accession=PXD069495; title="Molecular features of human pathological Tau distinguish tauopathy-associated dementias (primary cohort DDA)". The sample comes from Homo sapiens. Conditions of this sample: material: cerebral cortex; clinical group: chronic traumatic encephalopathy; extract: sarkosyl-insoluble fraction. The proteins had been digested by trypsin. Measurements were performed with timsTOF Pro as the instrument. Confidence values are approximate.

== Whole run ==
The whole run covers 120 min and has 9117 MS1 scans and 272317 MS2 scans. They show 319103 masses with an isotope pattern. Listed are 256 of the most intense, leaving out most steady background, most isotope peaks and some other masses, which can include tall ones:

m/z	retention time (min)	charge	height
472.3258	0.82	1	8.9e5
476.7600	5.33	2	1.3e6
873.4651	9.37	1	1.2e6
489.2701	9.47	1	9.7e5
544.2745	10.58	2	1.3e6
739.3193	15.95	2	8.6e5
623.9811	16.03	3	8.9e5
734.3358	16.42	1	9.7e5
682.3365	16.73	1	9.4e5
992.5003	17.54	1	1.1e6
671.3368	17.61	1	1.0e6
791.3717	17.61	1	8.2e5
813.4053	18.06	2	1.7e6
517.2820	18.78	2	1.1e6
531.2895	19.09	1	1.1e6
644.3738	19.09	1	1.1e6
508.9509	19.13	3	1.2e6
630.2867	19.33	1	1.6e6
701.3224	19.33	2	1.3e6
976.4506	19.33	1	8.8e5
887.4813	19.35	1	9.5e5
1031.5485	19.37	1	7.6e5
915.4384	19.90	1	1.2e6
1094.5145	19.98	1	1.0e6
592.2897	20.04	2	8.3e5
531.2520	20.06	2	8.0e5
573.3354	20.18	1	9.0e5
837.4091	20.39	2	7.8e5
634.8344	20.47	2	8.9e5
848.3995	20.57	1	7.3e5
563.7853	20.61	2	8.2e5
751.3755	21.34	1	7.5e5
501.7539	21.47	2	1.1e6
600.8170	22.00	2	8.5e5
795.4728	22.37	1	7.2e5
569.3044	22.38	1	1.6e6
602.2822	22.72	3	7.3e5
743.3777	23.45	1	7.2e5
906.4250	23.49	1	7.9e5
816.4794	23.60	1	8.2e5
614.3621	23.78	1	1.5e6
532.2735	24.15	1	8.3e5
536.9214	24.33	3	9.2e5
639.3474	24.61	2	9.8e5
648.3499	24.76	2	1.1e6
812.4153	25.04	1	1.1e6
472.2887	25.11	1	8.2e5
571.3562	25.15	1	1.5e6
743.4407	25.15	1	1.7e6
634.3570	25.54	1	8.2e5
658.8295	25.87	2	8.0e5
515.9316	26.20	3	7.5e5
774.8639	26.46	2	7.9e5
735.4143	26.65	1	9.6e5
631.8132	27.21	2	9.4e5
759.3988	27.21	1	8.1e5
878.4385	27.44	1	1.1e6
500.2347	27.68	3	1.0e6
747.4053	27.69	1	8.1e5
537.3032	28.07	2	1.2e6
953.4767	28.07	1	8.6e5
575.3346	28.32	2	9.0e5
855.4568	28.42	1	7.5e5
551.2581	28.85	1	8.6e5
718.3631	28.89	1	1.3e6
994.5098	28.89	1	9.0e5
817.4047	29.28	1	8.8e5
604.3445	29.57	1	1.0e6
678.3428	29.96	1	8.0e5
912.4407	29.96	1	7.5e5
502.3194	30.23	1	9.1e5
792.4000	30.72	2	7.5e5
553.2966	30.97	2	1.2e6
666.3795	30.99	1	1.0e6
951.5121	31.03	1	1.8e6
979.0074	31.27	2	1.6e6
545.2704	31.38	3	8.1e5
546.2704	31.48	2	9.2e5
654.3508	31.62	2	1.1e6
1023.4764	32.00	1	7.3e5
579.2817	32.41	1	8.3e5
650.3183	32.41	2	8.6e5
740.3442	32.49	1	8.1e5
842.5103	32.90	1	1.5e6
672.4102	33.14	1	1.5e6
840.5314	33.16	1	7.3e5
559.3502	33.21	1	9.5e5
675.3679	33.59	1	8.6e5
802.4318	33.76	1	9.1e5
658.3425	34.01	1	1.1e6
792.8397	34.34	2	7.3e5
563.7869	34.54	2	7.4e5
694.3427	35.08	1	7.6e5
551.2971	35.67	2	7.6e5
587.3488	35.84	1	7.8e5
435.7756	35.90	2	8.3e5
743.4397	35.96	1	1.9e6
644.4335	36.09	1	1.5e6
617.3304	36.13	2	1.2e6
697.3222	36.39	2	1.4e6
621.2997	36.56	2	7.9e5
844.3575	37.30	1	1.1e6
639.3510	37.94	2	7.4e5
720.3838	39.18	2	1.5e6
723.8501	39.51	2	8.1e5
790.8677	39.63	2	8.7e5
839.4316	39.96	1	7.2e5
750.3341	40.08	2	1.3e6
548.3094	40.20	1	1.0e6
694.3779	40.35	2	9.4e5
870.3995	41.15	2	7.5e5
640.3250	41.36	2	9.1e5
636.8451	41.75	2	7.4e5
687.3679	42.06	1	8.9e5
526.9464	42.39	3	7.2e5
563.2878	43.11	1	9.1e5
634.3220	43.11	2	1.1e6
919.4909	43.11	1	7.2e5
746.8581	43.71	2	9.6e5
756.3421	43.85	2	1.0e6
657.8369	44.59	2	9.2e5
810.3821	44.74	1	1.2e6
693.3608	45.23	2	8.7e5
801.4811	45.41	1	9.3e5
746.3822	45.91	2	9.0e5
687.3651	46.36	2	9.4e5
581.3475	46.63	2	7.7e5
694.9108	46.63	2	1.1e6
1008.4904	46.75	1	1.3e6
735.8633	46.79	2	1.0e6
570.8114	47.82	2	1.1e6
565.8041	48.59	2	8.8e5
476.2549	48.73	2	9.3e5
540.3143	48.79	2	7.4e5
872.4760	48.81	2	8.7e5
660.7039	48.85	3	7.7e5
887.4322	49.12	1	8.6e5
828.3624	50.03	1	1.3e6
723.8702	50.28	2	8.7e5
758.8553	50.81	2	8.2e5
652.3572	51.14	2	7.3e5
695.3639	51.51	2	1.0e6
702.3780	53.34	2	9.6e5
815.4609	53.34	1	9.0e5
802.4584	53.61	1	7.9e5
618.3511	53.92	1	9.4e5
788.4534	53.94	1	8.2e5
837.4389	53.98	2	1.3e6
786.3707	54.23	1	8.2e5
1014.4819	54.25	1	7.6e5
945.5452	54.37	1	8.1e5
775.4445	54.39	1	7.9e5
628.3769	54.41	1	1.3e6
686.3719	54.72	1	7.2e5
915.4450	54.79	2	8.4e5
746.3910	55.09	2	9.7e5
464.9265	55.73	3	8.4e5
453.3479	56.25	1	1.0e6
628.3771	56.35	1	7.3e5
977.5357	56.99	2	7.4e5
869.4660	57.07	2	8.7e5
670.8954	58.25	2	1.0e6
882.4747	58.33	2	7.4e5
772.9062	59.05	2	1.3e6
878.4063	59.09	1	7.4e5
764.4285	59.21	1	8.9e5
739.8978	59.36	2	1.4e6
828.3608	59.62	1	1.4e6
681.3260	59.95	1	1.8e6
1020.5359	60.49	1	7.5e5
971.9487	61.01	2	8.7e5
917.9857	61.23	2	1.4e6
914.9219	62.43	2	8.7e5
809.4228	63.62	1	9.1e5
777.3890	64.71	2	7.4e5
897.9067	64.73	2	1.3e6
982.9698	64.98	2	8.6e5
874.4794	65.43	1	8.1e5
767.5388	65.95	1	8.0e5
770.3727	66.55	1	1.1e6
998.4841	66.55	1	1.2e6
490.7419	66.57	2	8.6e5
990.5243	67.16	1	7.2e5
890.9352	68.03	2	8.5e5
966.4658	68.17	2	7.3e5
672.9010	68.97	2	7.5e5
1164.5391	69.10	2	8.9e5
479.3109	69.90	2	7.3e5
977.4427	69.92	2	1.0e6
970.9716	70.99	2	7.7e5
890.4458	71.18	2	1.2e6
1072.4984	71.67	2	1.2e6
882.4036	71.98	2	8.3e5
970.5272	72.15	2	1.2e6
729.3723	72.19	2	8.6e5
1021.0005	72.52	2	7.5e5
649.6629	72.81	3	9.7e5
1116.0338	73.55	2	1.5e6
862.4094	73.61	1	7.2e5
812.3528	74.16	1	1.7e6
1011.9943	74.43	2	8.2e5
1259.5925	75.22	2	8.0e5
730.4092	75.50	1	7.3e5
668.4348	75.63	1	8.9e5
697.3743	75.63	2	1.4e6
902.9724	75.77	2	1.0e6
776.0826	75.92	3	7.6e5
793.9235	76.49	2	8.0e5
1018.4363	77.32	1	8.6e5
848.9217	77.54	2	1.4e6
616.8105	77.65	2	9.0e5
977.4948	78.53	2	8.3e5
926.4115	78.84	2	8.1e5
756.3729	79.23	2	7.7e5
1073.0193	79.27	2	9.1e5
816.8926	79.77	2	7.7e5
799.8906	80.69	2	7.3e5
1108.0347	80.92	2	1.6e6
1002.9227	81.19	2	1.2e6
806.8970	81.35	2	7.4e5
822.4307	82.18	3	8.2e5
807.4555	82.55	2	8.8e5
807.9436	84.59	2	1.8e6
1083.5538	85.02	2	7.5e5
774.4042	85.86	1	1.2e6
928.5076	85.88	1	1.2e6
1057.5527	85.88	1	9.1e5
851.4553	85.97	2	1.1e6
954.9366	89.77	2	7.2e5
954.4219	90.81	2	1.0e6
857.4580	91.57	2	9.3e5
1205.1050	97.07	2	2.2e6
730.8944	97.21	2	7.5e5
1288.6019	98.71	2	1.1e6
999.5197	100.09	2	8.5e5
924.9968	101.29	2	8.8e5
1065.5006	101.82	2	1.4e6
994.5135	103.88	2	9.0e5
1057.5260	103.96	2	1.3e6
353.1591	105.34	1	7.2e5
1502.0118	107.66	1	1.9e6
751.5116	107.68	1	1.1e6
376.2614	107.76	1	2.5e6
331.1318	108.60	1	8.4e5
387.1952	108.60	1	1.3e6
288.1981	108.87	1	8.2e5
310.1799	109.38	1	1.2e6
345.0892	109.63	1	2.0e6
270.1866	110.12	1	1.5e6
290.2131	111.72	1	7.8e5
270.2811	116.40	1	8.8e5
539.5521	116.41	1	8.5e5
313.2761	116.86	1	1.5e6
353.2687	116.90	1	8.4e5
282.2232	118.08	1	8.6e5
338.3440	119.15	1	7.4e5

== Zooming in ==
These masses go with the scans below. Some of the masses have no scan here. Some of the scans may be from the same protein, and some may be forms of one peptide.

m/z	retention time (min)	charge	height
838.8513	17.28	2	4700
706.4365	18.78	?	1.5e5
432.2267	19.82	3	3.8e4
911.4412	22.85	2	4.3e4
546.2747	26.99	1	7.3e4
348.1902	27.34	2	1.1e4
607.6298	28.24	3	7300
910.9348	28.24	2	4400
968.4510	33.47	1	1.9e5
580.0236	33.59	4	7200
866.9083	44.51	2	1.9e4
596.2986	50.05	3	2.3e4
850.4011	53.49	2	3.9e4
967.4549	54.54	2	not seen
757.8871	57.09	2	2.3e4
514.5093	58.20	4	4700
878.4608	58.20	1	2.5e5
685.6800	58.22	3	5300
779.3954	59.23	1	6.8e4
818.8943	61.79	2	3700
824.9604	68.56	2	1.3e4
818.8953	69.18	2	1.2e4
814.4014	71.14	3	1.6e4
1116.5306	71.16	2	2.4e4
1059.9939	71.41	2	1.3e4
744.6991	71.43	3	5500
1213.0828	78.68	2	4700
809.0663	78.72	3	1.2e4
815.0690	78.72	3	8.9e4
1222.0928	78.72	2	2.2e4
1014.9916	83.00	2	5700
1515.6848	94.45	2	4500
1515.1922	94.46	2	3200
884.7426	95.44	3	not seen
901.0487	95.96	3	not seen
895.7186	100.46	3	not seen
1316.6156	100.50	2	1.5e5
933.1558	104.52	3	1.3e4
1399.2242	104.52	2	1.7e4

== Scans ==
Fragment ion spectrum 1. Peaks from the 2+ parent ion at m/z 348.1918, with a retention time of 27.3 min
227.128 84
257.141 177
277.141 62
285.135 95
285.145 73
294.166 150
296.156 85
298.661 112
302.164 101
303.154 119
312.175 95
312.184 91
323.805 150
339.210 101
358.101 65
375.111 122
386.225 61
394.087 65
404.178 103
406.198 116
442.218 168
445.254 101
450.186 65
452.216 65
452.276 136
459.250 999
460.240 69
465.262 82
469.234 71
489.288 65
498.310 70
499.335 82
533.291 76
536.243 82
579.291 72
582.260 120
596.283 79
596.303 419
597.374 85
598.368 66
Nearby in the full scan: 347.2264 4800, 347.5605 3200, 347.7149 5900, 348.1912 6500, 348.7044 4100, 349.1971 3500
Assignments: no assignments
Peptide call: none found

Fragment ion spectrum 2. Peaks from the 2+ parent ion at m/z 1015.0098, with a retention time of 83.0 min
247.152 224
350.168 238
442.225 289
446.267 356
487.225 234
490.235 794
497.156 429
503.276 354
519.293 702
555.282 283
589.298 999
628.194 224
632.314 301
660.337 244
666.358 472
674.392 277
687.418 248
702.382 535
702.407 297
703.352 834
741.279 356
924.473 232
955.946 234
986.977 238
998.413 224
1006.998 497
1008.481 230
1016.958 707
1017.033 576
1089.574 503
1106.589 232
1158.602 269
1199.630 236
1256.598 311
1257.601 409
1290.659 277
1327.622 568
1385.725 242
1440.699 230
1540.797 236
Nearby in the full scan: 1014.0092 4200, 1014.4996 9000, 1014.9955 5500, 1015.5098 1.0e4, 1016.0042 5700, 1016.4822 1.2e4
Assignments: 446.267 = y_4, 666.358 = y_6, 1256.598 = y_12, 1327.622 = y_13, 1440.699 = y_14, 490.235 = b_5, 589.298 = b_6, 702.382 = b_7, 674.392 = a_7, 1257.601 = y_12 13C
Peptide call: FEGGVVIAADM[+15.9949]LGSYGSLAR
Confidence: high, 90%
Protein: Proteasome subunit beta type-4 (PSMB4, P28070)

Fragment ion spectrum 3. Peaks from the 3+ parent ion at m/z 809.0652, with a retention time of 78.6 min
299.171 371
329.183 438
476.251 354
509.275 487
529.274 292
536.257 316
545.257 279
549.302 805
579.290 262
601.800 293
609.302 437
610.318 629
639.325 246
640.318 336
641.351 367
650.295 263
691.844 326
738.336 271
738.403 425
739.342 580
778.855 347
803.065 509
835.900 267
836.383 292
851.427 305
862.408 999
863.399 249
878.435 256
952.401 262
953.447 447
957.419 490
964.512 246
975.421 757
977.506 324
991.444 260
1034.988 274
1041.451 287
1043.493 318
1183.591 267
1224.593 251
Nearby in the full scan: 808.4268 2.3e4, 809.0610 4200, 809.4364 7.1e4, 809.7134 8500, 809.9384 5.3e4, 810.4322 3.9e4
Assignments: 609.302 = y_5, 957.419 = y_9, 1183.591 = y_11, 778.855 = y_14^2, 509.275 = b_5-17, 639.325 = b_6-18, 640.318 = b_6-17, 738.403 = b_7-18, 1224.593 = b_11-18, 803.065 = prec-18^3, 299.171 = internal-LGQ
Peptide call: QVLGQMVIDEELLGD[-18.0106]GHSYSPR
Confidence: very low, 30%
Protein: Proteasome subunit beta type-4 (PSMB4, P28070), if the peptide is right

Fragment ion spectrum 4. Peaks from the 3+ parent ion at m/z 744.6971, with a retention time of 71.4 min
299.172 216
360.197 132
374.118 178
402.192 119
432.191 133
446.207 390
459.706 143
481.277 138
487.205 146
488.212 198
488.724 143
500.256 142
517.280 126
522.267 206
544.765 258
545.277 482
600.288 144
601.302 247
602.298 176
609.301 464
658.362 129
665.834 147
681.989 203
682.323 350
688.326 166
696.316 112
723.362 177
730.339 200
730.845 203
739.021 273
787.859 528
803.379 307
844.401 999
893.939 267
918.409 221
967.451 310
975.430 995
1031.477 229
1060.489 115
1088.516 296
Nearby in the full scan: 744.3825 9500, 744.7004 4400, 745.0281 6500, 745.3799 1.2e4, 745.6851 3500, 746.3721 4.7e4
Assignments: 522.267 = y_4, 609.301 = y_5, 803.379 = y_7, 402.192 = y_7^2, 918.409 = y_8, 459.706 = y_8^2, 975.430 = y_9, 488.212 = y_9^2, 1088.516 = y_10, 544.765 = y_10^2, 601.302 = y_11^2, 665.834 = y_12^2, 730.339 = y_13^2, 787.859 = y_14^2, 844.401 = y_15^2, 893.939 = y_16^2, 967.451 = y_17^2, 299.172 = b_3, 446.207 = b_4, 545.277 = b_5, 658.362 = b_6, 1031.477 = b_9, 481.277 = b_5-64, 517.280 = a_5, 723.362 = prec-64^3, 739.021 = prec-17^3, 360.197 = internal-M[+15.9949]VI, 374.118 = internal-DEE, 432.191 = internal-GQM[+15.9949]V, 487.205 = internal-IDEE, 730.845 = y_13^2 13C
Peptide call: LGQM[+15.9949]VIDEELLGDGHSYSPR
Confidence: very high, 99%
Protein: Proteasome subunit beta type-4 (PSMB4, P28070)

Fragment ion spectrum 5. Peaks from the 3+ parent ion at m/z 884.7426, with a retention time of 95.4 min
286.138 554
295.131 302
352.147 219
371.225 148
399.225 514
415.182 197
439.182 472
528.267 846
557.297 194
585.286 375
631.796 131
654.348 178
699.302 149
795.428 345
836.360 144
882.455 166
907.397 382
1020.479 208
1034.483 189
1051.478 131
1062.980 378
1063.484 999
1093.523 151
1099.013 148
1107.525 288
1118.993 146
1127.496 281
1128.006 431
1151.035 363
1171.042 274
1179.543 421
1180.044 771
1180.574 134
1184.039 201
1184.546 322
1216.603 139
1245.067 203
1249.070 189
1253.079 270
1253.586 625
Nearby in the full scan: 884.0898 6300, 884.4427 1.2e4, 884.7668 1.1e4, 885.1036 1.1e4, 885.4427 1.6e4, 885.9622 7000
Assignments: 295.131 = y_2, 352.147 = y_3, 439.182 = y_4, 699.302 = y_6, 836.360 = y_7, 907.397 = y_8, 1020.479 = y_9, 1034.483 = y_18^2, 1062.980 = y_19^2, 1127.496 = y_20^2, 1184.039 = y_21^2, 286.138 = b_3, 399.225 = b_4, 528.267 = b_5, 585.286 = b_6, 795.428 = b_8, 882.455 = b_9, 1107.525 = b_20^2, 1151.035 = b_21^2, 1179.543 = b_22^2, 1253.079 = b_23^2, 1118.993 = y_20-17^2, 1099.013 = b_20-17^2, 1171.042 = b_22-17^2, 371.225 = a_4, 1128.006 = y_20^2 13C, 1180.044 = b_22^2 13C, 1184.546 = y_21^2 13C, 1253.586 = b_23^2 13C
Peptide call: GVEIEGPLSTETNW[+3.9949]DIAHM[+15.9949]ISGFE
Confidence: moderate, 80%
Protein: Proteasome subunit beta type-4 (PSMB4, P28070), if the peptide is right

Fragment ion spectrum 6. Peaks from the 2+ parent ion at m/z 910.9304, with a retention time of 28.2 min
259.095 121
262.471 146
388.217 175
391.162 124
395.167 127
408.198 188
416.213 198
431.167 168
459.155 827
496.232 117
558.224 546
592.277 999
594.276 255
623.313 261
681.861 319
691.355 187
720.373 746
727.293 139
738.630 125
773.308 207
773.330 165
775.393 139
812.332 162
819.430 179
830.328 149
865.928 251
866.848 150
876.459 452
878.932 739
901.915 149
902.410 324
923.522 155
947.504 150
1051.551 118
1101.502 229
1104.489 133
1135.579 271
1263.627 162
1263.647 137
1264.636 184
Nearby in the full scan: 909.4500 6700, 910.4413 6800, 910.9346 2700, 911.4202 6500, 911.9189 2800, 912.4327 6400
Assignments: 408.198 = y_3, 592.277 = y_5, 720.373 = y_6, 819.430 = y_7, 876.459 = y_8, 947.504 = y_9, 1135.579 = y_11, 1263.627 = y_12, 681.861 = y_13^2, 459.155 = b_4, 558.224 = b_5, 773.308 = b_7, 1101.502 = b_11, 391.162 = y_3-17, 623.313 = y_12-18^2, 878.932 = prec-64^2, 901.915 = prec-18^2, 902.410 = prec-17^2, 416.213 = internal-VQST, 1264.636 = y_12 13C
Peptide call: [-17.0265]-QM[+15.9949]AEVQSTAGVKPSC[+71.0371]SK
Confidence: very high, 99%
Protein: Neurexin-1 (NRXN1, Q9ULB1)

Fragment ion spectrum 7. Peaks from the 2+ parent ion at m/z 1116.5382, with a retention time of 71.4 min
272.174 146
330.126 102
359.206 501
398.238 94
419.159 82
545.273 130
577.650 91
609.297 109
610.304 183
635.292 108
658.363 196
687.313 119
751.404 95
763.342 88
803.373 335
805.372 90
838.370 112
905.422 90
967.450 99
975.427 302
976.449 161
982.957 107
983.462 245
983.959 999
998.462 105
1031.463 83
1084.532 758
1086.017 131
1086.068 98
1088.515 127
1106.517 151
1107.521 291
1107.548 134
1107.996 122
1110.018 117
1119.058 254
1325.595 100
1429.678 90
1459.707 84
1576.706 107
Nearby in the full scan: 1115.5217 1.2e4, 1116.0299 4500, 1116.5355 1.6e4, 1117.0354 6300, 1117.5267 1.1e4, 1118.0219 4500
The same neutral mass as scan 4, in a different charge state and at about the same time. Recurring here: that scan's b_5, b_6, b_9, y_5, y_7, y_9, y_10 and y_17^2.
Assignments: 272.174 = y_2, 359.206 = y_3, 609.297 = y_5, 803.373 = y_7, 975.427 = y_9, 1088.515 = y_10, 1459.707 = y_13, 967.450 = y_17^2, 545.273 = b_5, 658.363 = b_6, 1031.463 = b_9, 1429.678 = b_13, 1084.532 = prec-64^2, 1107.521 = prec-18^2
Peptide call: LGQM[+15.9949]VIDEELLGDGHSYSPR
Confidence: very high, 99%
Protein: Proteasome subunit beta type-4 (PSMB4, P28070)

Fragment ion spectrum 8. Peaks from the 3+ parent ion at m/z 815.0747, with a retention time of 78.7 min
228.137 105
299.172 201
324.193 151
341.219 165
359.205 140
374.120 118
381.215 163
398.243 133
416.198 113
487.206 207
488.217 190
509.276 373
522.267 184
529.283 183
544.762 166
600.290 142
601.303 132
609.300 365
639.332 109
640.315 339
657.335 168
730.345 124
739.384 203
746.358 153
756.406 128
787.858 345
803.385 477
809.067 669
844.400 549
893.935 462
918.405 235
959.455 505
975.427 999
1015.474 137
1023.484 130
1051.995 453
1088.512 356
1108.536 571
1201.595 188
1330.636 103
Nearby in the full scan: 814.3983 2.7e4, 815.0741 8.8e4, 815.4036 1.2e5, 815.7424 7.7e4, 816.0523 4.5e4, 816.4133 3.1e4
Relative to scan 4, the neutral mass is about 211.13 Da heavier. Shared peaks include that scan's y_9^2, y_10, y_10^2, y_11^2, y_13^2, y_14^2, y_15^2 and y_16^2. Moved by the same mass: scan 4's b_4 to 657.335 (b_6 here), b_5 to 756.406 (b_7 here).
Assignments: 359.205 = y_3, 522.267 = y_4, 609.300 = y_5, 746.358 = y_6, 803.385 = y_7, 918.405 = y_8, 975.427 = y_9, 488.217 = y_9^2, 1088.512 = y_10, 544.762 = y_10^2, 1201.595 = y_11, 601.303 = y_11^2, 1330.636 = y_12, 730.345 = y_13^2, 787.858 = y_14^2, 844.400 = y_15^2, 893.935 = y_16^2, 959.455 = y_17^2, 1023.484 = y_18^2, 1051.995 = y_19^2, 1108.536 = y_20^2, 228.137 = b_2, 341.219 = b_3, 398.243 = b_4, 657.335 = b_6, 756.406 = b_7, 324.193 = b_3-17, 381.215 = b_4-17, 509.276 = b_5-17, 639.332 = b_6-18, 640.315 = b_6-17, 739.384 = b_7-17, 809.067 = prec-18^3, 299.172 = internal-LGQ, 374.120 = internal-DEE, 416.198 = internal-GQMV, 487.206 = internal-IDEE
Peptide call: QVLGQMVIDEELLGDGHSYSPR
Confidence: very high, 99%
Protein: Proteasome subunit beta type-4 (PSMB4, P28070)

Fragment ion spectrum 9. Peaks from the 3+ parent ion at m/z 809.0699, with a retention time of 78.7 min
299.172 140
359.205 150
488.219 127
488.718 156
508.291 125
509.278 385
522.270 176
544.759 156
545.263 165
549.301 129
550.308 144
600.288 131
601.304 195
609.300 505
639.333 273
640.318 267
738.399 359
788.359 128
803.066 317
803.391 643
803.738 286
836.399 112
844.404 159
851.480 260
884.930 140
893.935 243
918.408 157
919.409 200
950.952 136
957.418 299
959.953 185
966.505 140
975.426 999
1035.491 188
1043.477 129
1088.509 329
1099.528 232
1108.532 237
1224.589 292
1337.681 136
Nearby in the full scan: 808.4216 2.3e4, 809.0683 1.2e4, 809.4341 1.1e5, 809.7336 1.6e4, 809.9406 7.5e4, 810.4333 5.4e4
Assignments: no assignments
Peptide call: no reliable match

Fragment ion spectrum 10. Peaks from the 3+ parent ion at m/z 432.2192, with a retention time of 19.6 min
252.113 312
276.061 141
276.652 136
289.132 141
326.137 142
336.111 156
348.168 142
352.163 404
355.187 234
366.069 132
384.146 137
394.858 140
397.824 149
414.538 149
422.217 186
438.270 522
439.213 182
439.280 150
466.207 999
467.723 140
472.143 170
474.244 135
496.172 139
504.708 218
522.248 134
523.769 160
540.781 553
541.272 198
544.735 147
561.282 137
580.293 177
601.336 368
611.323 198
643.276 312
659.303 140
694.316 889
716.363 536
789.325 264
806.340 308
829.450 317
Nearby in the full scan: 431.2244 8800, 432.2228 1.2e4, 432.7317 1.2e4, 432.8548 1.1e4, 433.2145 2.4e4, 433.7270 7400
Assignments: 438.270 = y_3, 601.336 = y_4, 716.363 = y_5, 829.450 = y_6, 540.781 = y_8^2, 352.163 = b_3, 466.207 = b_4, 694.316 = b_6, 561.282 = b_5-18
Peptide call: DVHNLDYYKK
Confidence: very high, 99%
Protein: Fibroblast growth factor receptor 3 (FGFR3, P22607)

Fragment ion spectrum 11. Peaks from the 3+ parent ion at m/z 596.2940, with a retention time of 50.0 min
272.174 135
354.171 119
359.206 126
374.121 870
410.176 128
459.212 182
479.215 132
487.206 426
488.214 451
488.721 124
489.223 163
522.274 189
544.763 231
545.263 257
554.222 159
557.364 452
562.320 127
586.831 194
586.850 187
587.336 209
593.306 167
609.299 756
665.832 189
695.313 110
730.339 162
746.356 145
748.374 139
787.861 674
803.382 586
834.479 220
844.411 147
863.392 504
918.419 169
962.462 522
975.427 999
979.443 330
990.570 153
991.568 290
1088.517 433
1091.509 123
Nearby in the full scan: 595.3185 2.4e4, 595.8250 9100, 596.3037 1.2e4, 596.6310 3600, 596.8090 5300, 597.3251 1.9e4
Relative to scan 8, this peptide measures about 656.34 Da lighter. The peaks in common include that scan's y_8, y_9, y_9^2, y_10, y_10^2, y_13^2, y_14^2 and y_15^2.
Assignments: 272.174 = y_2, 359.206 = y_3, 522.274 = y_4, 609.299 = y_5, 746.356 = y_6, 803.382 = y_7, 918.419 = y_8, 975.427 = y_9, 488.214 = y_9^2, 1088.517 = y_10, 544.763 = y_10^2, 665.832 = y_12^2, 730.339 = y_13^2, 787.861 = y_14^2, 844.411 = y_15^2, 479.215 = y_9-18^2, 374.121 = internal-DEE, 487.206 = internal-IDEE, 545.263 = y_10^2 13C
Peptide call: VIDEELLGDGHSYSPR
Confidence: very high, 99%
Protein: Proteasome subunit beta type-4 (PSMB4, P28070)

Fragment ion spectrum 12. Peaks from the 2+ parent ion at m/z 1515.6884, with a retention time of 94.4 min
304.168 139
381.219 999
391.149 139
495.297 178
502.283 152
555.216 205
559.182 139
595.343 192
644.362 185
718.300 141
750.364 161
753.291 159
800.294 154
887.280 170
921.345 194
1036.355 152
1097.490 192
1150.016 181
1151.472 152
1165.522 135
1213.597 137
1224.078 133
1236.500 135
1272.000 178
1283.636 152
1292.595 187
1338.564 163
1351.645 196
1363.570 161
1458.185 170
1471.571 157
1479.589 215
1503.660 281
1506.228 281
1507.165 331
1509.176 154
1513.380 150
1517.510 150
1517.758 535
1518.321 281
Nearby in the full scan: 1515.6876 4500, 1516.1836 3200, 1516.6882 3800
Assignments: 381.219 = y_3, 595.343 = y_5, 1213.597 = y_11, 1224.078 = y_21^2, 921.345 = b_7, 1036.355 = b_8, 1236.500 = b_10, 1479.589 = b_12, 1507.165 = prec-17^2
Peptide call: GSEYFC[+71.0371]YDLSQN[+0.9840]PIQSSSDEITLSFK
Confidence: very low, 35%
Alternative assignments: GSEYFC[+71.0371]YDLSQ[+0.9840]NPIQSSSDEITLSFK, very low, 5%
Protein: Neurexin-1 (NRXN1, Q9ULB1), if the peptide is right

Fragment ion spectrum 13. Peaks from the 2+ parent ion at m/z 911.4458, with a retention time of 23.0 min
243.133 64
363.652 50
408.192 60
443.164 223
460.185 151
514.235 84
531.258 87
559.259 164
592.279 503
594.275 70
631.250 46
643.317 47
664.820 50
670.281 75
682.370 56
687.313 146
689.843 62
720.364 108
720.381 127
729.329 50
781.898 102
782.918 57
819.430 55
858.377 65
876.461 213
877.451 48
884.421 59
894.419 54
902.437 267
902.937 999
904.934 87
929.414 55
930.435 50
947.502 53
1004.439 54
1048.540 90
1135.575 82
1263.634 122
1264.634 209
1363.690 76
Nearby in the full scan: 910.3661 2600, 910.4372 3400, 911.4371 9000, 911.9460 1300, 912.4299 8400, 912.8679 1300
Relative to scan 6, this peptide measures about 1.03 Da heavier. Recurring here: that scan's y_3, y_5, y_6, y_7, y_8, y_9, y_11 and y_12. Moved by the same mass: that scan's b_4 to 460.185, b_5 to 559.259.
Assignments: 408.192 = y_3, 592.279 = y_5, 720.364 = y_6, 819.430 = y_7, 876.461 = y_8, 947.502 = y_9, 1048.540 = y_10, 1135.575 = y_11, 1263.634 = y_12, 781.898 = y_15^2, 460.185 = b_4, 559.259 = b_5, 687.313 = b_6, 443.164 = b_4-17, 670.281 = b_6-17, 858.377 = b_8-17, 929.414 = b_9-17, 531.258 = a_5, 902.437 = prec-18^2, 902.937 = prec-17^2
Peptide call: QMAEVQSTAGVKPSC[+71.0371]SK
Confidence: very high, 99%
Protein: Neurexin-1 (NRXN1, Q9ULB1)

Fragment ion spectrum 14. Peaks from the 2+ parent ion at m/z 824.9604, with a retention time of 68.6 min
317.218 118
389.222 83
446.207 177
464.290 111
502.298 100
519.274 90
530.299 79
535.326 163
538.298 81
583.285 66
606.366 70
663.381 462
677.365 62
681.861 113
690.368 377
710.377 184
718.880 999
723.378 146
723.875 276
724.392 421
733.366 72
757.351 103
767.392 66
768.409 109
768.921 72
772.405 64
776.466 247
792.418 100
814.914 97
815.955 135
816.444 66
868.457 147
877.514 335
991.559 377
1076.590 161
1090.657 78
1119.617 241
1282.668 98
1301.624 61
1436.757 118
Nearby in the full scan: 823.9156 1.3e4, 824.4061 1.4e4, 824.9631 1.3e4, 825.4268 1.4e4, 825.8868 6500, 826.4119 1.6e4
Assignments: 317.218 = y_3, 464.290 = y_4, 535.326 = y_5, 606.366 = y_6, 663.381 = y_7, 776.466 = y_8, 877.514 = y_9, 991.559 = y_10, 1119.617 = y_11, 1282.668 = y_12, 690.368 = y_13^2, 1436.757 = y_14, 718.880 = y_14^2, 768.409 = y_15^2, 530.299 = b_5, 772.405 = b_7, 681.861 = y_13-17^2, 710.377 = y_14-17^2, 815.955 = prec-18^2, 816.444 = prec-17^2, 389.222 = internal-AAFV, 446.207 = internal-GPYQ
Peptide call: LVGPYQNTIGAAFVAK
Confidence: very high, 99%
Protein: Ras-related protein Rab-24 (RAB24, Q969Q5)

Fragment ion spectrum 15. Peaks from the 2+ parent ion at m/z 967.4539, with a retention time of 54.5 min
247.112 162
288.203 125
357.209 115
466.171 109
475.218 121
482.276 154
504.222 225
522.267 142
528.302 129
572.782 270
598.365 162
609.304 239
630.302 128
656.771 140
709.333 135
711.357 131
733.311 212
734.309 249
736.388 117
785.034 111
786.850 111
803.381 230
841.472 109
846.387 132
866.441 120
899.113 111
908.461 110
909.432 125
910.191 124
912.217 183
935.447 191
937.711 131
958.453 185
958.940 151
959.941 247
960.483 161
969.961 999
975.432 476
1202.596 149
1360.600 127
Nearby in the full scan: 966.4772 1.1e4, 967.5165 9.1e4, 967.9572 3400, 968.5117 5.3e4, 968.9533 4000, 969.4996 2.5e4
Against scan 7, the neutral mass is about 298.17 Da lighter. Recurring here: scan 7's y_5, y_7 and y_9. Shifted by that mass: scan 7's b_9 to 733.311 (b_6 here).
Assignments: 522.267 = y_4, 609.304 = y_5, 803.381 = y_7, 975.432 = y_9, 247.112 = b_2, 475.218 = b_4, 733.311 = b_6, 846.387 = b_7, 958.453 = prec-18^2, 958.940 = prec-17^2
Peptide call: M[+15.9949]VIDEELLGDGHSYSPR
Confidence: very high, 99%
Protein: Proteasome subunit beta type-4 (PSMB4, P28070)

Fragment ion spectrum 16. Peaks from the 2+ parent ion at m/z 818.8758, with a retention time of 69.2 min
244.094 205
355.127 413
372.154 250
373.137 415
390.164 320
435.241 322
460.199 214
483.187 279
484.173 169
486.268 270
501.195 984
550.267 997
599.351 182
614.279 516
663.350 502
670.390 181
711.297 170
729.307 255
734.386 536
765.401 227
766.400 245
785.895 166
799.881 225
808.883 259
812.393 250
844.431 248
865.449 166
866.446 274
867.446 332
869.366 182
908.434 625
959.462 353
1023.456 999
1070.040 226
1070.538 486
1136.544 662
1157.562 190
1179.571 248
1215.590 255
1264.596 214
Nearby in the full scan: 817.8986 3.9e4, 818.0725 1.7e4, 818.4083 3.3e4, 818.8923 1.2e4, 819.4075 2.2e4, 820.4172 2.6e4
Assignments: 435.241 = y_3, 550.267 = y_4, 663.350 = y_5, 734.386 = y_6, 908.434 = y_7, 1023.456 = y_8, 1136.544 = y_9, 1264.596 = y_10, 373.137 = b_3, 501.195 = b_4, 614.279 = b_5, 729.307 = b_6, 486.268 = y_4-64, 599.351 = y_5-64, 670.390 = y_6-64, 844.431 = y_7-64, 959.462 = y_8-64, 355.127 = b_3-18, 483.187 = b_4-18, 484.173 = b_4-17, 711.297 = b_6-18, 244.094 = internal-DQ, 372.154 = internal-DQQ
Peptide call: [+42.0106]-SDQQLDC[+71.0371]ALDLM[+15.9949]R
Confidence: very high, 99%
Protein: F-actin-capping protein subunit beta (CAPZB, P47756)

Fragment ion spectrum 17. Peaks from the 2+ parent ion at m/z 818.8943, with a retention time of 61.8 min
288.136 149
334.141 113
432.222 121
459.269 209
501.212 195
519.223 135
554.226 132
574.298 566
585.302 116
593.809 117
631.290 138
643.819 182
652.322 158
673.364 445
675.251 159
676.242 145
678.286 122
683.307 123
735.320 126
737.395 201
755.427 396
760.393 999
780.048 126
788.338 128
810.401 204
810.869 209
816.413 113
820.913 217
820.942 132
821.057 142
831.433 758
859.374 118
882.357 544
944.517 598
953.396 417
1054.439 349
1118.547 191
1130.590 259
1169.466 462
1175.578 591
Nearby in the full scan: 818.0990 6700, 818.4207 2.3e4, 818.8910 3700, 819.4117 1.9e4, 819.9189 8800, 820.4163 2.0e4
Assignments: 459.269 = y_4, 574.298 = y_5, 673.364 = y_6, 760.393 = y_7, 831.433 = y_8, 944.517 = y_9, 1118.547 = y_10, 1175.578 = y_11, 652.322 = y_12^2, 334.141 = b_3, 519.223 = b_5, 643.819 = y_12-17^2, 501.212 = b_5-18, 675.251 = b_6-18, 676.242 = b_6-17, 788.338 = b_7-18, 859.374 = b_8-18, 288.136 = internal-C[+71.0371]L
Peptide call: EGFQGC[+71.0371]LASVDLNGR
Confidence: very high, 99%
Protein: Neurexin-1 (NRXN1, Q9ULB1)

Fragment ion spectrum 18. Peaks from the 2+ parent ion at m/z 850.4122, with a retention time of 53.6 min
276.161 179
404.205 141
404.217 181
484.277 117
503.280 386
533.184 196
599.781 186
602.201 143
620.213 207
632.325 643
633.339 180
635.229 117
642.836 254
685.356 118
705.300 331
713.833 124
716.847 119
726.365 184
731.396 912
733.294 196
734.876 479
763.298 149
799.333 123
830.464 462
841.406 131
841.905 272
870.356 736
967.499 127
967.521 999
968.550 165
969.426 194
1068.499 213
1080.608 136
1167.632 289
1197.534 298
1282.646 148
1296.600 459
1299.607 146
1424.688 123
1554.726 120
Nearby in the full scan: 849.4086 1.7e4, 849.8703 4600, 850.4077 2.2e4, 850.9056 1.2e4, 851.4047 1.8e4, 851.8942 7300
Assignments: 404.217 = y_3, 503.280 = y_4, 632.325 = y_5, 731.396 = y_6, 830.464 = y_7, 967.521 = y_8, 1080.608 = y_9, 1167.632 = y_10, 1282.646 = y_11, 734.876 = y_12^2, 533.184 = b_4, 620.213 = b_5, 733.294 = b_6, 870.356 = b_7, 969.426 = b_8, 1068.499 = b_9, 1197.534 = b_10, 1296.600 = b_11, 1424.688 = b_12, 726.365 = y_12-17^2, 602.201 = b_5-18, 705.300 = a_6, 841.406 = prec-18^2, 841.905 = prec-17^2
Peptide call: GC[+71.0371]WDSIHVVEVQEK
Confidence: very high, 99%
Protein: F-actin-capping protein subunit beta (CAPZB, P47756)

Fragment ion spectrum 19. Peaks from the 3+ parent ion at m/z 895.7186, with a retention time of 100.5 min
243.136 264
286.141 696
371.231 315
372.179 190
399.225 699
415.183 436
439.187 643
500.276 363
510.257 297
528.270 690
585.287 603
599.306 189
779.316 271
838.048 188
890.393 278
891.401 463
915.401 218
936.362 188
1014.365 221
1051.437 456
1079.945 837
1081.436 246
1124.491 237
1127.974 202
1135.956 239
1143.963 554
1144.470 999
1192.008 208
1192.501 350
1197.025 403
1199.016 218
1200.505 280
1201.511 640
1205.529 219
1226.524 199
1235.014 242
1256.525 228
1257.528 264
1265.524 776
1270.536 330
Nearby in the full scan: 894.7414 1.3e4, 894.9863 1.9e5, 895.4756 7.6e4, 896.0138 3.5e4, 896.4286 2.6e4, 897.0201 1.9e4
Assignments: 439.187 = y_4, 891.401 = y_8, 1143.963 = y_20^2, 1200.505 = y_21^2, 286.141 = b_3, 399.225 = b_4, 528.270 = b_5, 585.287 = b_6, 1192.008 = y_21-17^2, 1256.525 = y_22-17^2, 510.257 = b_5-18, 371.231 = a_4, 500.276 = a_5, 372.179 = internal-EIE, 1144.470 = y_20^2 13C, 1192.501 = y_21-17^2 13C
Peptide call: GVEIEGPLSTETNWDIAHMISGFE plus an iron(III) ion in place of three protons (+52.911 Da), site not determined
Confidence: low, 40%
Protein: Proteasome subunit beta type-4 (PSMB4, P28070), if the peptide is right

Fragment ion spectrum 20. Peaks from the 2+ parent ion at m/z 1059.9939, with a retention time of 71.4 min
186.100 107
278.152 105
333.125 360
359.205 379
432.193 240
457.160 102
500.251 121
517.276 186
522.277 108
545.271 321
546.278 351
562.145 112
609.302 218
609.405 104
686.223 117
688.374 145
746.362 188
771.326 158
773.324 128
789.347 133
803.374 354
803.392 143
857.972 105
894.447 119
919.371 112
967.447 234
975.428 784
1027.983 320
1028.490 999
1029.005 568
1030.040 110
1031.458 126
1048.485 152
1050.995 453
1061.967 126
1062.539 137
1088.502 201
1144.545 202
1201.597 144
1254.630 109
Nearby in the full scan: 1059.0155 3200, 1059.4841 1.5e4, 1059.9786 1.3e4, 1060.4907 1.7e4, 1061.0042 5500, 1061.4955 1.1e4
Relative to scan 7, the neutral mass is about 113.09 Da lighter. Recurring here: that scan's y_3, y_5, y_7, y_9, y_10 and y_17^2. Shifted by that mass: scan 7's b_5 to 432.193 (b_4 here), b_6 to 545.271 (b_5 here).
Assignments: 359.205 = y_3, 522.277 = y_4, 609.302 = y_5, 746.362 = y_6, 803.374 = y_7, 975.428 = y_9, 1088.502 = y_10, 967.447 = y_17^2, 333.125 = b_3, 432.193 = b_4, 545.271 = b_5, 789.347 = b_7, 1031.458 = b_9, 1144.545 = b_10, 1201.597 = b_11, 771.326 = b_7-18, 1050.995 = prec-18^2
Peptide call: GQM[+15.9949]VIDEELLGDGHSYSPR
Confidence: very high, 99%
Protein: Proteasome subunit beta type-4 (PSMB4, P28070)

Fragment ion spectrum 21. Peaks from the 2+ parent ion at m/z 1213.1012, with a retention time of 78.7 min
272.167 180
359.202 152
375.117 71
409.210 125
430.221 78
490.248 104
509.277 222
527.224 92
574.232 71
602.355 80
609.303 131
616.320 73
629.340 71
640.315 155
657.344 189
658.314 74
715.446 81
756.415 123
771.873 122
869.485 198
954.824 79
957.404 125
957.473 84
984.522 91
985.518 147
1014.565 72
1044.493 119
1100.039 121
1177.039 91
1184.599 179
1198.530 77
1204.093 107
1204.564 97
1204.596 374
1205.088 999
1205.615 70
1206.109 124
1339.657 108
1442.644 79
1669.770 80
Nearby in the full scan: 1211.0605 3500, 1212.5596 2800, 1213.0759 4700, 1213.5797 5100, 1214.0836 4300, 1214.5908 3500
Assignments: 272.167 = y_2, 359.202 = y_3, 609.303 = y_5, 957.404 = y_9, 1669.770 = y_15, 657.344 = b_6, 756.415 = b_7, 869.485 = b_8, 984.522 = b_9, 509.277 = b_5-17, 640.315 = b_6-17, 629.340 = a_6, 1204.093 = prec-18^2, 1204.596 = prec-17^2, 1205.088 = prec-17^2 13C
Peptide call: QVLGQMVIDEELLGD[-18.0106]GHSYSPR
Confidence: very low, 30%
Protein: Proteasome subunit beta type-4 (PSMB4, P28070), if the peptide is right

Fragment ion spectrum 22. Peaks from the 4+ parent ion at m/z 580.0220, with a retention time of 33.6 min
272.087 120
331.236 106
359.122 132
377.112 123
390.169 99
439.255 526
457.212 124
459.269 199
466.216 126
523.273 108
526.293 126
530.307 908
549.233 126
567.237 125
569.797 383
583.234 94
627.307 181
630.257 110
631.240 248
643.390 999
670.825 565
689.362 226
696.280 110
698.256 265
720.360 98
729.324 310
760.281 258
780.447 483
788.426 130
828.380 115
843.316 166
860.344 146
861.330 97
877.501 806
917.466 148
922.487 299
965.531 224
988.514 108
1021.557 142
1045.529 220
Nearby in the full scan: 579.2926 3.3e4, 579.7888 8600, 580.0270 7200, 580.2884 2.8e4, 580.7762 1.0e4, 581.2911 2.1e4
Assignments: 459.269 = y_4, 530.307 = y_5, 643.390 = y_6, 780.447 = y_7, 877.501 = y_8, 439.255 = y_8^2, 569.797 = y_10^2, 627.307 = y_11^2, 670.825 = y_12^2, 720.360 = y_13^2, 630.257 = b_5-18, 631.240 = b_5-17, 760.281 = b_6-17, 860.344 = b_7-18, 861.330 = b_7-17, 377.112 = internal-SDC[+71.0371]
Peptide call: QM[+15.9949]EKDETVSDC[+71.0371]SPHIANIGR
Confidence: high, 90%
Protein: F-actin-capping protein subunit beta (CAPZB, P47756)

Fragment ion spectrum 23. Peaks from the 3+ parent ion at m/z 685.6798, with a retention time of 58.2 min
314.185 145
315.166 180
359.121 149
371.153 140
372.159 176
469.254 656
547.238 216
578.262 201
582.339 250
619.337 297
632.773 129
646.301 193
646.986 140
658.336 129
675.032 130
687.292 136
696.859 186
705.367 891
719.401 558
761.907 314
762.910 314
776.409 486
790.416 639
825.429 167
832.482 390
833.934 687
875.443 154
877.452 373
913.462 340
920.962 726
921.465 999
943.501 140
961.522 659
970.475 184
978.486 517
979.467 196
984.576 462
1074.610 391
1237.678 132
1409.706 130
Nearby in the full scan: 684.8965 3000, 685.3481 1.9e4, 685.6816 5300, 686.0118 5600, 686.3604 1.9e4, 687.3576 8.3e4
Assignments: 469.254 = y_4, 582.339 = y_5, 719.401 = y_6, 832.482 = y_7, 961.522 = y_8, 1074.610 = y_9, 1237.678 = y_10, 619.337 = y_10^2, 1409.706 = y_12, 705.367 = y_12^2, 761.907 = y_13^2, 790.416 = y_14^2, 833.934 = y_15^2, 877.452 = y_16^2, 920.962 = y_17^2, 978.486 = y_18^2, 646.301 = b_7, 314.185 = y_3-18, 315.166 = y_3-17, 943.501 = y_8-18, 696.859 = y_12-17^2, 825.429 = y_15-17^2, 371.153 = b_4-18, 921.465 = y_17^2 13C
Peptide call: VDSSSGLGDYLELHIHQGK
Confidence: very high, 99%
Protein: Neurexin-1 (NRXN1, Q9ULB1)

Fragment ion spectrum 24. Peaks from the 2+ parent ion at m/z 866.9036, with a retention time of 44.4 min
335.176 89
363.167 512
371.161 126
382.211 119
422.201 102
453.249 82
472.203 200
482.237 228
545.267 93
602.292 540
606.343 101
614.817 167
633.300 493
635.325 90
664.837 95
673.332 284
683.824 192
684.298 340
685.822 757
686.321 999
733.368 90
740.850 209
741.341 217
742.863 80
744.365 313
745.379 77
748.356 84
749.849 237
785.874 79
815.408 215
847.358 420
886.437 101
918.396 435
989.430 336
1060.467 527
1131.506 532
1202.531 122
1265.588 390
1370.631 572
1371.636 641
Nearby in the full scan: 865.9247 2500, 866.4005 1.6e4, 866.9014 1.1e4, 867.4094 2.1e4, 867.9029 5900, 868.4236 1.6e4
Assignments: 482.237 = y_4, 684.298 = y_6, 847.358 = y_7, 918.396 = y_8, 989.430 = y_9, 1060.467 = y_10, 1131.506 = y_11, 1202.531 = y_12, 1370.631 = y_14, 685.822 = y_14^2, 749.849 = y_15^2, 363.167 = b_3, 602.292 = b_6, 673.332 = b_7, 744.365 = b_8, 815.408 = b_9, 886.437 = b_10, 740.850 = y_15-18^2, 741.341 = y_15-17^2, 335.176 = a_3, 382.211 = internal-PAAAA, 453.249 = internal-PAAAAA, 686.321 = y_14^2 13C, 1371.636 = y_14 13C
Peptide call: YAQPAAAAAAYSDSYGR
Confidence: very high, 99%
Protein: RNA binding protein fox-1 homolog 3 (RBFOX3, A6NFN3)

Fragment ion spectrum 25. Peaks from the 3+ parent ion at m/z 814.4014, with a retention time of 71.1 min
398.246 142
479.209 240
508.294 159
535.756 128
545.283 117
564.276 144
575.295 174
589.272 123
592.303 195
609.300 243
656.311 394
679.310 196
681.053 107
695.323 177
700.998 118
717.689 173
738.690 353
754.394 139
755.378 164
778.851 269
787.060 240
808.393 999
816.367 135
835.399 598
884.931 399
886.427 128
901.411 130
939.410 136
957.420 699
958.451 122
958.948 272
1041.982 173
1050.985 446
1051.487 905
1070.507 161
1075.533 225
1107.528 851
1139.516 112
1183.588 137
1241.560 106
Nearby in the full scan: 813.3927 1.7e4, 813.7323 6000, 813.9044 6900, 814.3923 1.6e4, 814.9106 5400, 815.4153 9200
Compared with scan 8, the neutral mass is about 2.02 Da lighter. Recurring here: scan 8's b_4 and y_5. Moved by the same mass, divided by the ion's charge: scan 8's y_17^2 to 958.451, y_19^2 to 1050.985, y_20^2 to 1107.528.
Assignments: 609.300 = y_5, 957.420 = y_9, 479.209 = y_9^2, 1070.507 = y_10, 535.756 = y_10^2, 1183.588 = y_11, 592.303 = y_11^2, 778.851 = y_14^2, 835.399 = y_15^2, 884.931 = y_16^2, 958.451 = y_17^2, 1050.985 = y_19^2, 700.998 = y_19^3, 1107.528 = y_20^2, 738.690 = y_20^3, 398.246 = b_4, 1041.982 = b_19^2, 939.410 = y_9-18, 1075.533 = y_20-64^2, 508.294 = b_5-18, 656.311 = b_6-17, 754.394 = b_7-18, 755.378 = b_7-17, 1241.560 = b_11-17, 808.393 = prec-18^3, 958.948 = y_17^2 13C, 1051.487 = y_19^2 13C
Peptide call: QVLGQM[+15.9949]VIDEELLGD[-18.0106]GHSYSPR
Confidence: moderate, 75%
Protein: Proteasome subunit beta type-4 (PSMB4, P28070), if the peptide is right

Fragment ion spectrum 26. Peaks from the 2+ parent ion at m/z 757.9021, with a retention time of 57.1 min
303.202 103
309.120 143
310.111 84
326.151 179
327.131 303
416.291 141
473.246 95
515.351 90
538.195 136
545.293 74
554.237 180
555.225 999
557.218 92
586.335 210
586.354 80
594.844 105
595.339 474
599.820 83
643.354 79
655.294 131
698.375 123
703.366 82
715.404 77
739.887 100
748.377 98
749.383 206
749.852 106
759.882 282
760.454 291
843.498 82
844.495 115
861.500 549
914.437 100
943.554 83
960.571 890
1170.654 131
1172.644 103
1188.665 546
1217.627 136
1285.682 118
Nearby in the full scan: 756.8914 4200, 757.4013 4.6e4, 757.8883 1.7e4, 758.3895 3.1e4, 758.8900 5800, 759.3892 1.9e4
Assignments: 303.202 = y_3, 416.291 = y_4, 515.351 = y_5, 760.454 = y_8, 861.500 = y_9, 960.571 = y_10, 1188.665 = y_12, 594.844 = y_12^2, 1285.682 = y_13, 643.354 = y_13^2, 327.131 = b_3, 555.225 = b_5, 843.498 = y_9-18, 943.554 = y_10-17, 1170.654 = y_12-18, 698.375 = y_14-18^2, 309.120 = b_3-18, 538.195 = b_5-17, 749.383 = prec-17^2
Peptide call: TQN[-17.0265]PMVTGTSVLGVK
Confidence: moderate, 65%
Alternative assignments: TQ[-17.0265]NPMVTGTSVLGVK, very low, 10%
Protein: Proteasome subunit beta type-4 (PSMB4, P28070), if the peptide is right

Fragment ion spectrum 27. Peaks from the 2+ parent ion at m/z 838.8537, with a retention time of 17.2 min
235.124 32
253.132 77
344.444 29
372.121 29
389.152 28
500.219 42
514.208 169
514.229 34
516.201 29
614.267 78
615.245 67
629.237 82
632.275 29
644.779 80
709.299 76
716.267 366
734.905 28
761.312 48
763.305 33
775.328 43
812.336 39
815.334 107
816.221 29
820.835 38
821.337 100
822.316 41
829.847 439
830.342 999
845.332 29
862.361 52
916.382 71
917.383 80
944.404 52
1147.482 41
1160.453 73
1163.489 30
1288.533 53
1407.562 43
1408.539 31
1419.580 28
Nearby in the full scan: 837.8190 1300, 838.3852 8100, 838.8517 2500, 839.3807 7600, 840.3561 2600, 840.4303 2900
Assignments: 253.132 = y_2, 514.208 = y_4, 629.237 = y_5, 716.267 = y_6, 815.334 = y_7, 916.382 = y_8, 1160.453 = y_10, 1288.533 = y_11, 644.779 = y_11^2, 709.299 = y_12^2, 389.152 = b_3, 632.275 = b_5, 761.312 = b_6, 862.361 = b_7, 1163.489 = b_10, 372.121 = b_3-17, 500.219 = b_4-17, 614.267 = b_5-18, 615.245 = b_5-17, 845.332 = b_7-17, 944.404 = b_8-17, 829.847 = prec-18^2, 830.342 = prec-17^2, 917.383 = y_8 13C
Peptide call: QMEKDETVSDC[+71.0371]SPH
Confidence: very high, 99%
Protein: F-actin-capping protein subunit beta (CAPZB, P47756)

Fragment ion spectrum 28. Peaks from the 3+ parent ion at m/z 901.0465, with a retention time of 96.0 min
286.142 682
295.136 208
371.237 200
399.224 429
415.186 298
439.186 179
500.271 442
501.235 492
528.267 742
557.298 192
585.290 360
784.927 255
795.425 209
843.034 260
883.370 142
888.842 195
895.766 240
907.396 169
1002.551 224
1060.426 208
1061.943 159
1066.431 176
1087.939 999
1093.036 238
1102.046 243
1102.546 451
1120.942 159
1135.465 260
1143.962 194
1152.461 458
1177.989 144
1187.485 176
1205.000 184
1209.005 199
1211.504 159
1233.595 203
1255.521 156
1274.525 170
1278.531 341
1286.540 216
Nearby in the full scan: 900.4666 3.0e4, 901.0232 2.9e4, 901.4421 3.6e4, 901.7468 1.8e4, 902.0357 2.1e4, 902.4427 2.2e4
Assignments: 439.186 = y_4, 907.396 = y_8, 286.142 = b_3, 399.224 = b_4, 528.267 = b_5, 585.290 = b_6, 795.425 = b_8, 1066.431 = b_19-18^2, 500.271 = a_5
Peptide call: GVEIEGPLSTETNWDIAHM[+15.9949]ISGFE + an iron(III) ion in place of three protons (+52.911 Da) (site open)
Confidence: low, 40%
Protein: Proteasome subunit beta type-4 (PSMB4, P28070), if the peptide is right

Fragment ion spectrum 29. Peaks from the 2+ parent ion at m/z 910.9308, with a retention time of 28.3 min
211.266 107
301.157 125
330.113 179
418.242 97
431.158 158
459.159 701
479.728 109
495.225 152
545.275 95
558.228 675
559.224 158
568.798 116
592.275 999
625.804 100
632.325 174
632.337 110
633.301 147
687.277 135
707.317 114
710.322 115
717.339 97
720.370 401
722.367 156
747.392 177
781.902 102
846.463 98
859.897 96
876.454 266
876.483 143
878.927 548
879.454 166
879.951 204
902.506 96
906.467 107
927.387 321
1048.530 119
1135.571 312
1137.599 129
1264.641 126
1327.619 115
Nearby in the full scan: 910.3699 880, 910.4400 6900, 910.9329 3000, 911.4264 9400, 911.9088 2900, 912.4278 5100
Same precursor as scan 6 and at about the same time. Shared peaks include that scan's b_4, b_5, y_5, y_6, y_8 and y_11.
Assignments: 495.225 = y_4, 592.275 = y_5, 720.370 = y_6, 876.454 = y_8, 1048.530 = y_10, 1135.571 = y_11, 632.325 = y_12^2, 781.902 = y_15^2, 330.113 = b_3, 459.159 = b_4, 558.228 = b_5, 927.387 = b_9-18, 431.158 = a_4, 878.927 = prec-64^2
Peptide call: [-17.0265]-QM[+15.9949]AEVQSTAGVKPSC[+71.0371]SK
Confidence: very high, 99%
Protein: Neurexin-1 (NRXN1, Q9ULB1)

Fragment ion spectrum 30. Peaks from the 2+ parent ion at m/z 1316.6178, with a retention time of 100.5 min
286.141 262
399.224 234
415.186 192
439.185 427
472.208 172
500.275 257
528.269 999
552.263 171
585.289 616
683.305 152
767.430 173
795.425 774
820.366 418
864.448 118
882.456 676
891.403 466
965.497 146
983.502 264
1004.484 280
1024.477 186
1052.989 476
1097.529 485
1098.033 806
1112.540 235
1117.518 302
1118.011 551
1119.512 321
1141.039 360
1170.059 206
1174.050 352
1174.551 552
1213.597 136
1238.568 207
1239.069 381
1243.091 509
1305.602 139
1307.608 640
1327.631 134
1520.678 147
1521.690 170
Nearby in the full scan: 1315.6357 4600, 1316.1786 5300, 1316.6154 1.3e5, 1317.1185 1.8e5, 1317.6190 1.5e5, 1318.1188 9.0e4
Assignments: 439.185 = y_4, 552.263 = y_5, 683.305 = y_6, 820.366 = y_7, 891.403 = y_8, 1004.484 = y_9, 1119.512 = y_10, 1305.602 = y_11, 1520.678 = y_13, 1024.477 = y_18^2, 1052.989 = y_19^2, 1117.518 = y_20^2, 1174.050 = y_21^2, 1238.568 = y_22^2, 286.141 = b_3, 399.224 = b_4, 528.269 = b_5, 585.289 = b_6, 795.425 = b_8, 882.456 = b_9, 983.502 = b_10, 1112.540 = b_11, 1213.597 = b_12, 1327.631 = b_13, 1097.529 = b_20^2, 1141.039 = b_21^2, 1243.091 = b_23^2, 864.448 = b_9-18, 965.497 = b_10-18, 500.275 = a_5, 767.430 = a_8, 1307.608 = prec-18^2, 1098.033 = b_20^2 13C, 1118.011 = y_20^2 13C, 1174.551 = y_21^2 13C, 1239.069 = y_22^2 13C, 1521.690 = y_13 13C
Peptide call: GVEIEGPLSTETNWDIAHMISGFE
Confidence: very high, 99%
Protein: Proteasome subunit beta type-4 (PSMB4, P28070)

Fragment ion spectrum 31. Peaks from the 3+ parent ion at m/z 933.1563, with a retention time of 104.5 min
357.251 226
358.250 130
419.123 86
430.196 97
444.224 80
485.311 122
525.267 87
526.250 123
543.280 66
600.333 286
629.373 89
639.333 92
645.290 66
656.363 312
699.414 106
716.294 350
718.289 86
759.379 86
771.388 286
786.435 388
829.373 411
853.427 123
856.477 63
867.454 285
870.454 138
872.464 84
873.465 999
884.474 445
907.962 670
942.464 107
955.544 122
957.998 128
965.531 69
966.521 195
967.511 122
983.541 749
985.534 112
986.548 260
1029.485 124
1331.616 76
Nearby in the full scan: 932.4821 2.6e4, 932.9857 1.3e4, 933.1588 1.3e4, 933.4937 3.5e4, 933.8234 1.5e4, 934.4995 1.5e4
Assignments: 357.251 = y_3, 485.311 = y_4, 600.333 = y_5, 699.414 = y_6, 786.435 = y_7, 873.465 = y_8, 986.548 = y_9, 759.379 = y_13^2, 907.962 = y_16^2, 430.196 = b_4, 543.280 = b_5, 656.363 = b_6, 771.388 = b_7, 884.474 = b_8, 983.541 = b_9, 525.267 = b_5-18, 526.250 = b_5-17, 639.333 = b_6-17, 867.454 = b_8-17, 965.531 = b_9-18, 966.521 = b_9-17, 856.477 = a_8, 955.544 = a_9, 419.123 = internal-C[+71.0371]ED, 716.294 = internal-PSLC[+71.0371]ED
Peptide call: NLSDLIDLVPSLC[+71.0371]EDLLSSVDQPLK
Confidence: very high, 99%
Protein: F-actin-capping protein subunit beta (CAPZB, P47756)

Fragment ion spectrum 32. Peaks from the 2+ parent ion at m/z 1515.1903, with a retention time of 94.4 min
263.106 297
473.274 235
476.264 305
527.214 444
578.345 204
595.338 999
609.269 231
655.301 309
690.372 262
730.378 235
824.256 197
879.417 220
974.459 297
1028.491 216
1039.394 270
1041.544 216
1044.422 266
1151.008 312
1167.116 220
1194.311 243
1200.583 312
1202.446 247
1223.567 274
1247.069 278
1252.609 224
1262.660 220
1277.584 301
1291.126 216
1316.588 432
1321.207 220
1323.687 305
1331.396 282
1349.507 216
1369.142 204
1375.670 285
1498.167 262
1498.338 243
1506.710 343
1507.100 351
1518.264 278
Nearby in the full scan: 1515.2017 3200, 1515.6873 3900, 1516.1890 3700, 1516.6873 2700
Assignments: 595.338 = y_5, 1223.567 = y_21^2
Peptide call: GSEYFC[+71.0371]YDLSQNPIQSSSDEITLSFK
Confidence: low, 50%
Alternative assignments: LVESSGC[+71.0371]PALDC[+71.0371]PESHQITLSHSC[+71.0371]C[+71.0371]K isolated at M+1, very low, 10%
Protein: Neurexin-1 (NRXN1, Q9ULB1), if the peptide is right

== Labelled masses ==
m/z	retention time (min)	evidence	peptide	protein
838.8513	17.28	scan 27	QMEKDETVSDC[+71.0371]SPH	CAPZB
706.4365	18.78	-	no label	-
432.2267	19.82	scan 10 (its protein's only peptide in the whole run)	DVHNLDYYKK	FGFR3 (rests on one peptide)
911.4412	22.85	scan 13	QMAEVQSTAGVKPSC[+71.0371]SK	NRXN1
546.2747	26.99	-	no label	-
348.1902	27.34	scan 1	no label	-
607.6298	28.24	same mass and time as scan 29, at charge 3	[-17.0265]-QM[+15.9949]AEVQSTAGVKPSC[+71.0371]SK	NRXN1
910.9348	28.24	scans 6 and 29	[-17.0265]-QM[+15.9949]AEVQSTAGVKPSC[+71.0371]SK	NRXN1
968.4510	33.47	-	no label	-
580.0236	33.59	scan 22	QM[+15.9949]EKDETVSDC[+71.0371]SPHIANIGR	CAPZB
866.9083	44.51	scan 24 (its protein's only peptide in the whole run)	YAQPAAAAAAYSDSYGR	RBFOX3 (rests on one peptide)
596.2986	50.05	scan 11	VIDEELLGDGHSYSPR	PSMB4
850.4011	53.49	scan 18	GC[+71.0371]WDSIHVVEVQEK	CAPZB
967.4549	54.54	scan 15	M[+15.9949]VIDEELLGDGHSYSPR	PSMB4
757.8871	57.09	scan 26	TQN[-17.0265]PMVTGTSVLGVK (uncertain)	PSMB4, if the peptide is right
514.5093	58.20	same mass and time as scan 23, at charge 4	VDSSSGLGDYLELHIHQGK	NRXN1
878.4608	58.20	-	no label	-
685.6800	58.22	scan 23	VDSSSGLGDYLELHIHQGK	NRXN1
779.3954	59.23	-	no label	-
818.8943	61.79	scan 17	EGFQGC[+71.0371]LASVDLNGR	NRXN1
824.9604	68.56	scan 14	LVGPYQNTIGAAFVAK	RAB24
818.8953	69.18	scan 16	[+42.0106]-SDQQLDC[+71.0371]ALDLM[+15.9949]R	CAPZB
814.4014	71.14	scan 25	QVLGQM[+15.9949]VIDEELLGD[-18.0106]GHSYSPR (uncertain)	PSMB4, if the peptide is right
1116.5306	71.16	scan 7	LGQM[+15.9949]VIDEELLGDGHSYSPR	PSMB4
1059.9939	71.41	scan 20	GQM[+15.9949]VIDEELLGDGHSYSPR	PSMB4
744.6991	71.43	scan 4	LGQM[+15.9949]VIDEELLGDGHSYSPR	PSMB4
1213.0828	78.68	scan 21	QVLGQMVIDEELLGD[-18.0106]GHSYSPR (only a guess)	PSMB4, if the peptide is right
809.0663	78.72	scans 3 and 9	QVLGQMVIDEELLGD[-18.0106]GHSYSPR (only a guess)	PSMB4, if the peptide is right
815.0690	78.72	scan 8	QVLGQMVIDEELLGDGHSYSPR	PSMB4
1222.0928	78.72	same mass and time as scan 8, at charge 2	QVLGQMVIDEELLGDGHSYSPR	PSMB4
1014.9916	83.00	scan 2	FEGGVVIAADM[+15.9949]LGSYGSLAR	PSMB4
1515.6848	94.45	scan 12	GSEYFC[+71.0371]YDLSQN[+0.9840]PIQSSSDEITLSFK (only a guess)	NRXN1, if the peptide is right
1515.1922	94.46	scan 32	GSEYFC[+71.0371]YDLSQNPIQSSSDEITLSFK (uncertain)	NRXN1, if the peptide is right
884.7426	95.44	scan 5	GVEIEGPLSTETNW[+3.9949]DIAHM[+15.9949]ISGFE (uncertain)	PSMB4, if the peptide is right
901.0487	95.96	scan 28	GVEIEGPLSTETNWDIAHM[+15.9949]ISGFE and an iron(III) ion in place of three protons (+52.911 Da), position not fixed by the fragments (only a guess)	PSMB4, if the peptide is right
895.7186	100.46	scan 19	GVEIEGPLSTETNWDIAHMISGFE plus an iron(III) ion in place of three protons (+52.911 Da), site not determined (only a guess)	PSMB4, if the peptide is right
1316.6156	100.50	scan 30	GVEIEGPLSTETNWDIAHMISGFE	PSMB4
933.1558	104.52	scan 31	NLSDLIDLVPSLC[+71.0371]EDLLSSVDQPLK	CAPZB
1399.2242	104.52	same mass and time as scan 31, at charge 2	NLSDLIDLVPSLC[+71.0371]EDLLSSVDQPLK	CAPZB

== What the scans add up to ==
- Scans 2, 4, 7, 8, 11, 15, 20 and 30: 7 peptides of Proteasome subunit beta type-4 (PSMB4, P28070). These scans cover residues 61-80, 110-131 and 241-264 of its 264 residues. Scans 3, 5, 19, 21, 25, 26 and 28 may belong here too.
- Scans 6, 13, 17, 23 and 29: 3 peptides of Neurexin-1 (NRXN1, Q9ULB1). These scans cover residues 658-674, 1047-1061 and 1168-1186 of its 1477 residues. Scans 12 and 32 may belong here too.
- Scans 16, 18, 22, 27 and 31: 5 peptides of F-actin-capping protein subunit beta (CAPZB, P47756). These scans cover residues 2-14, 24-48, 146-159 and 196-215 of its 272 residues.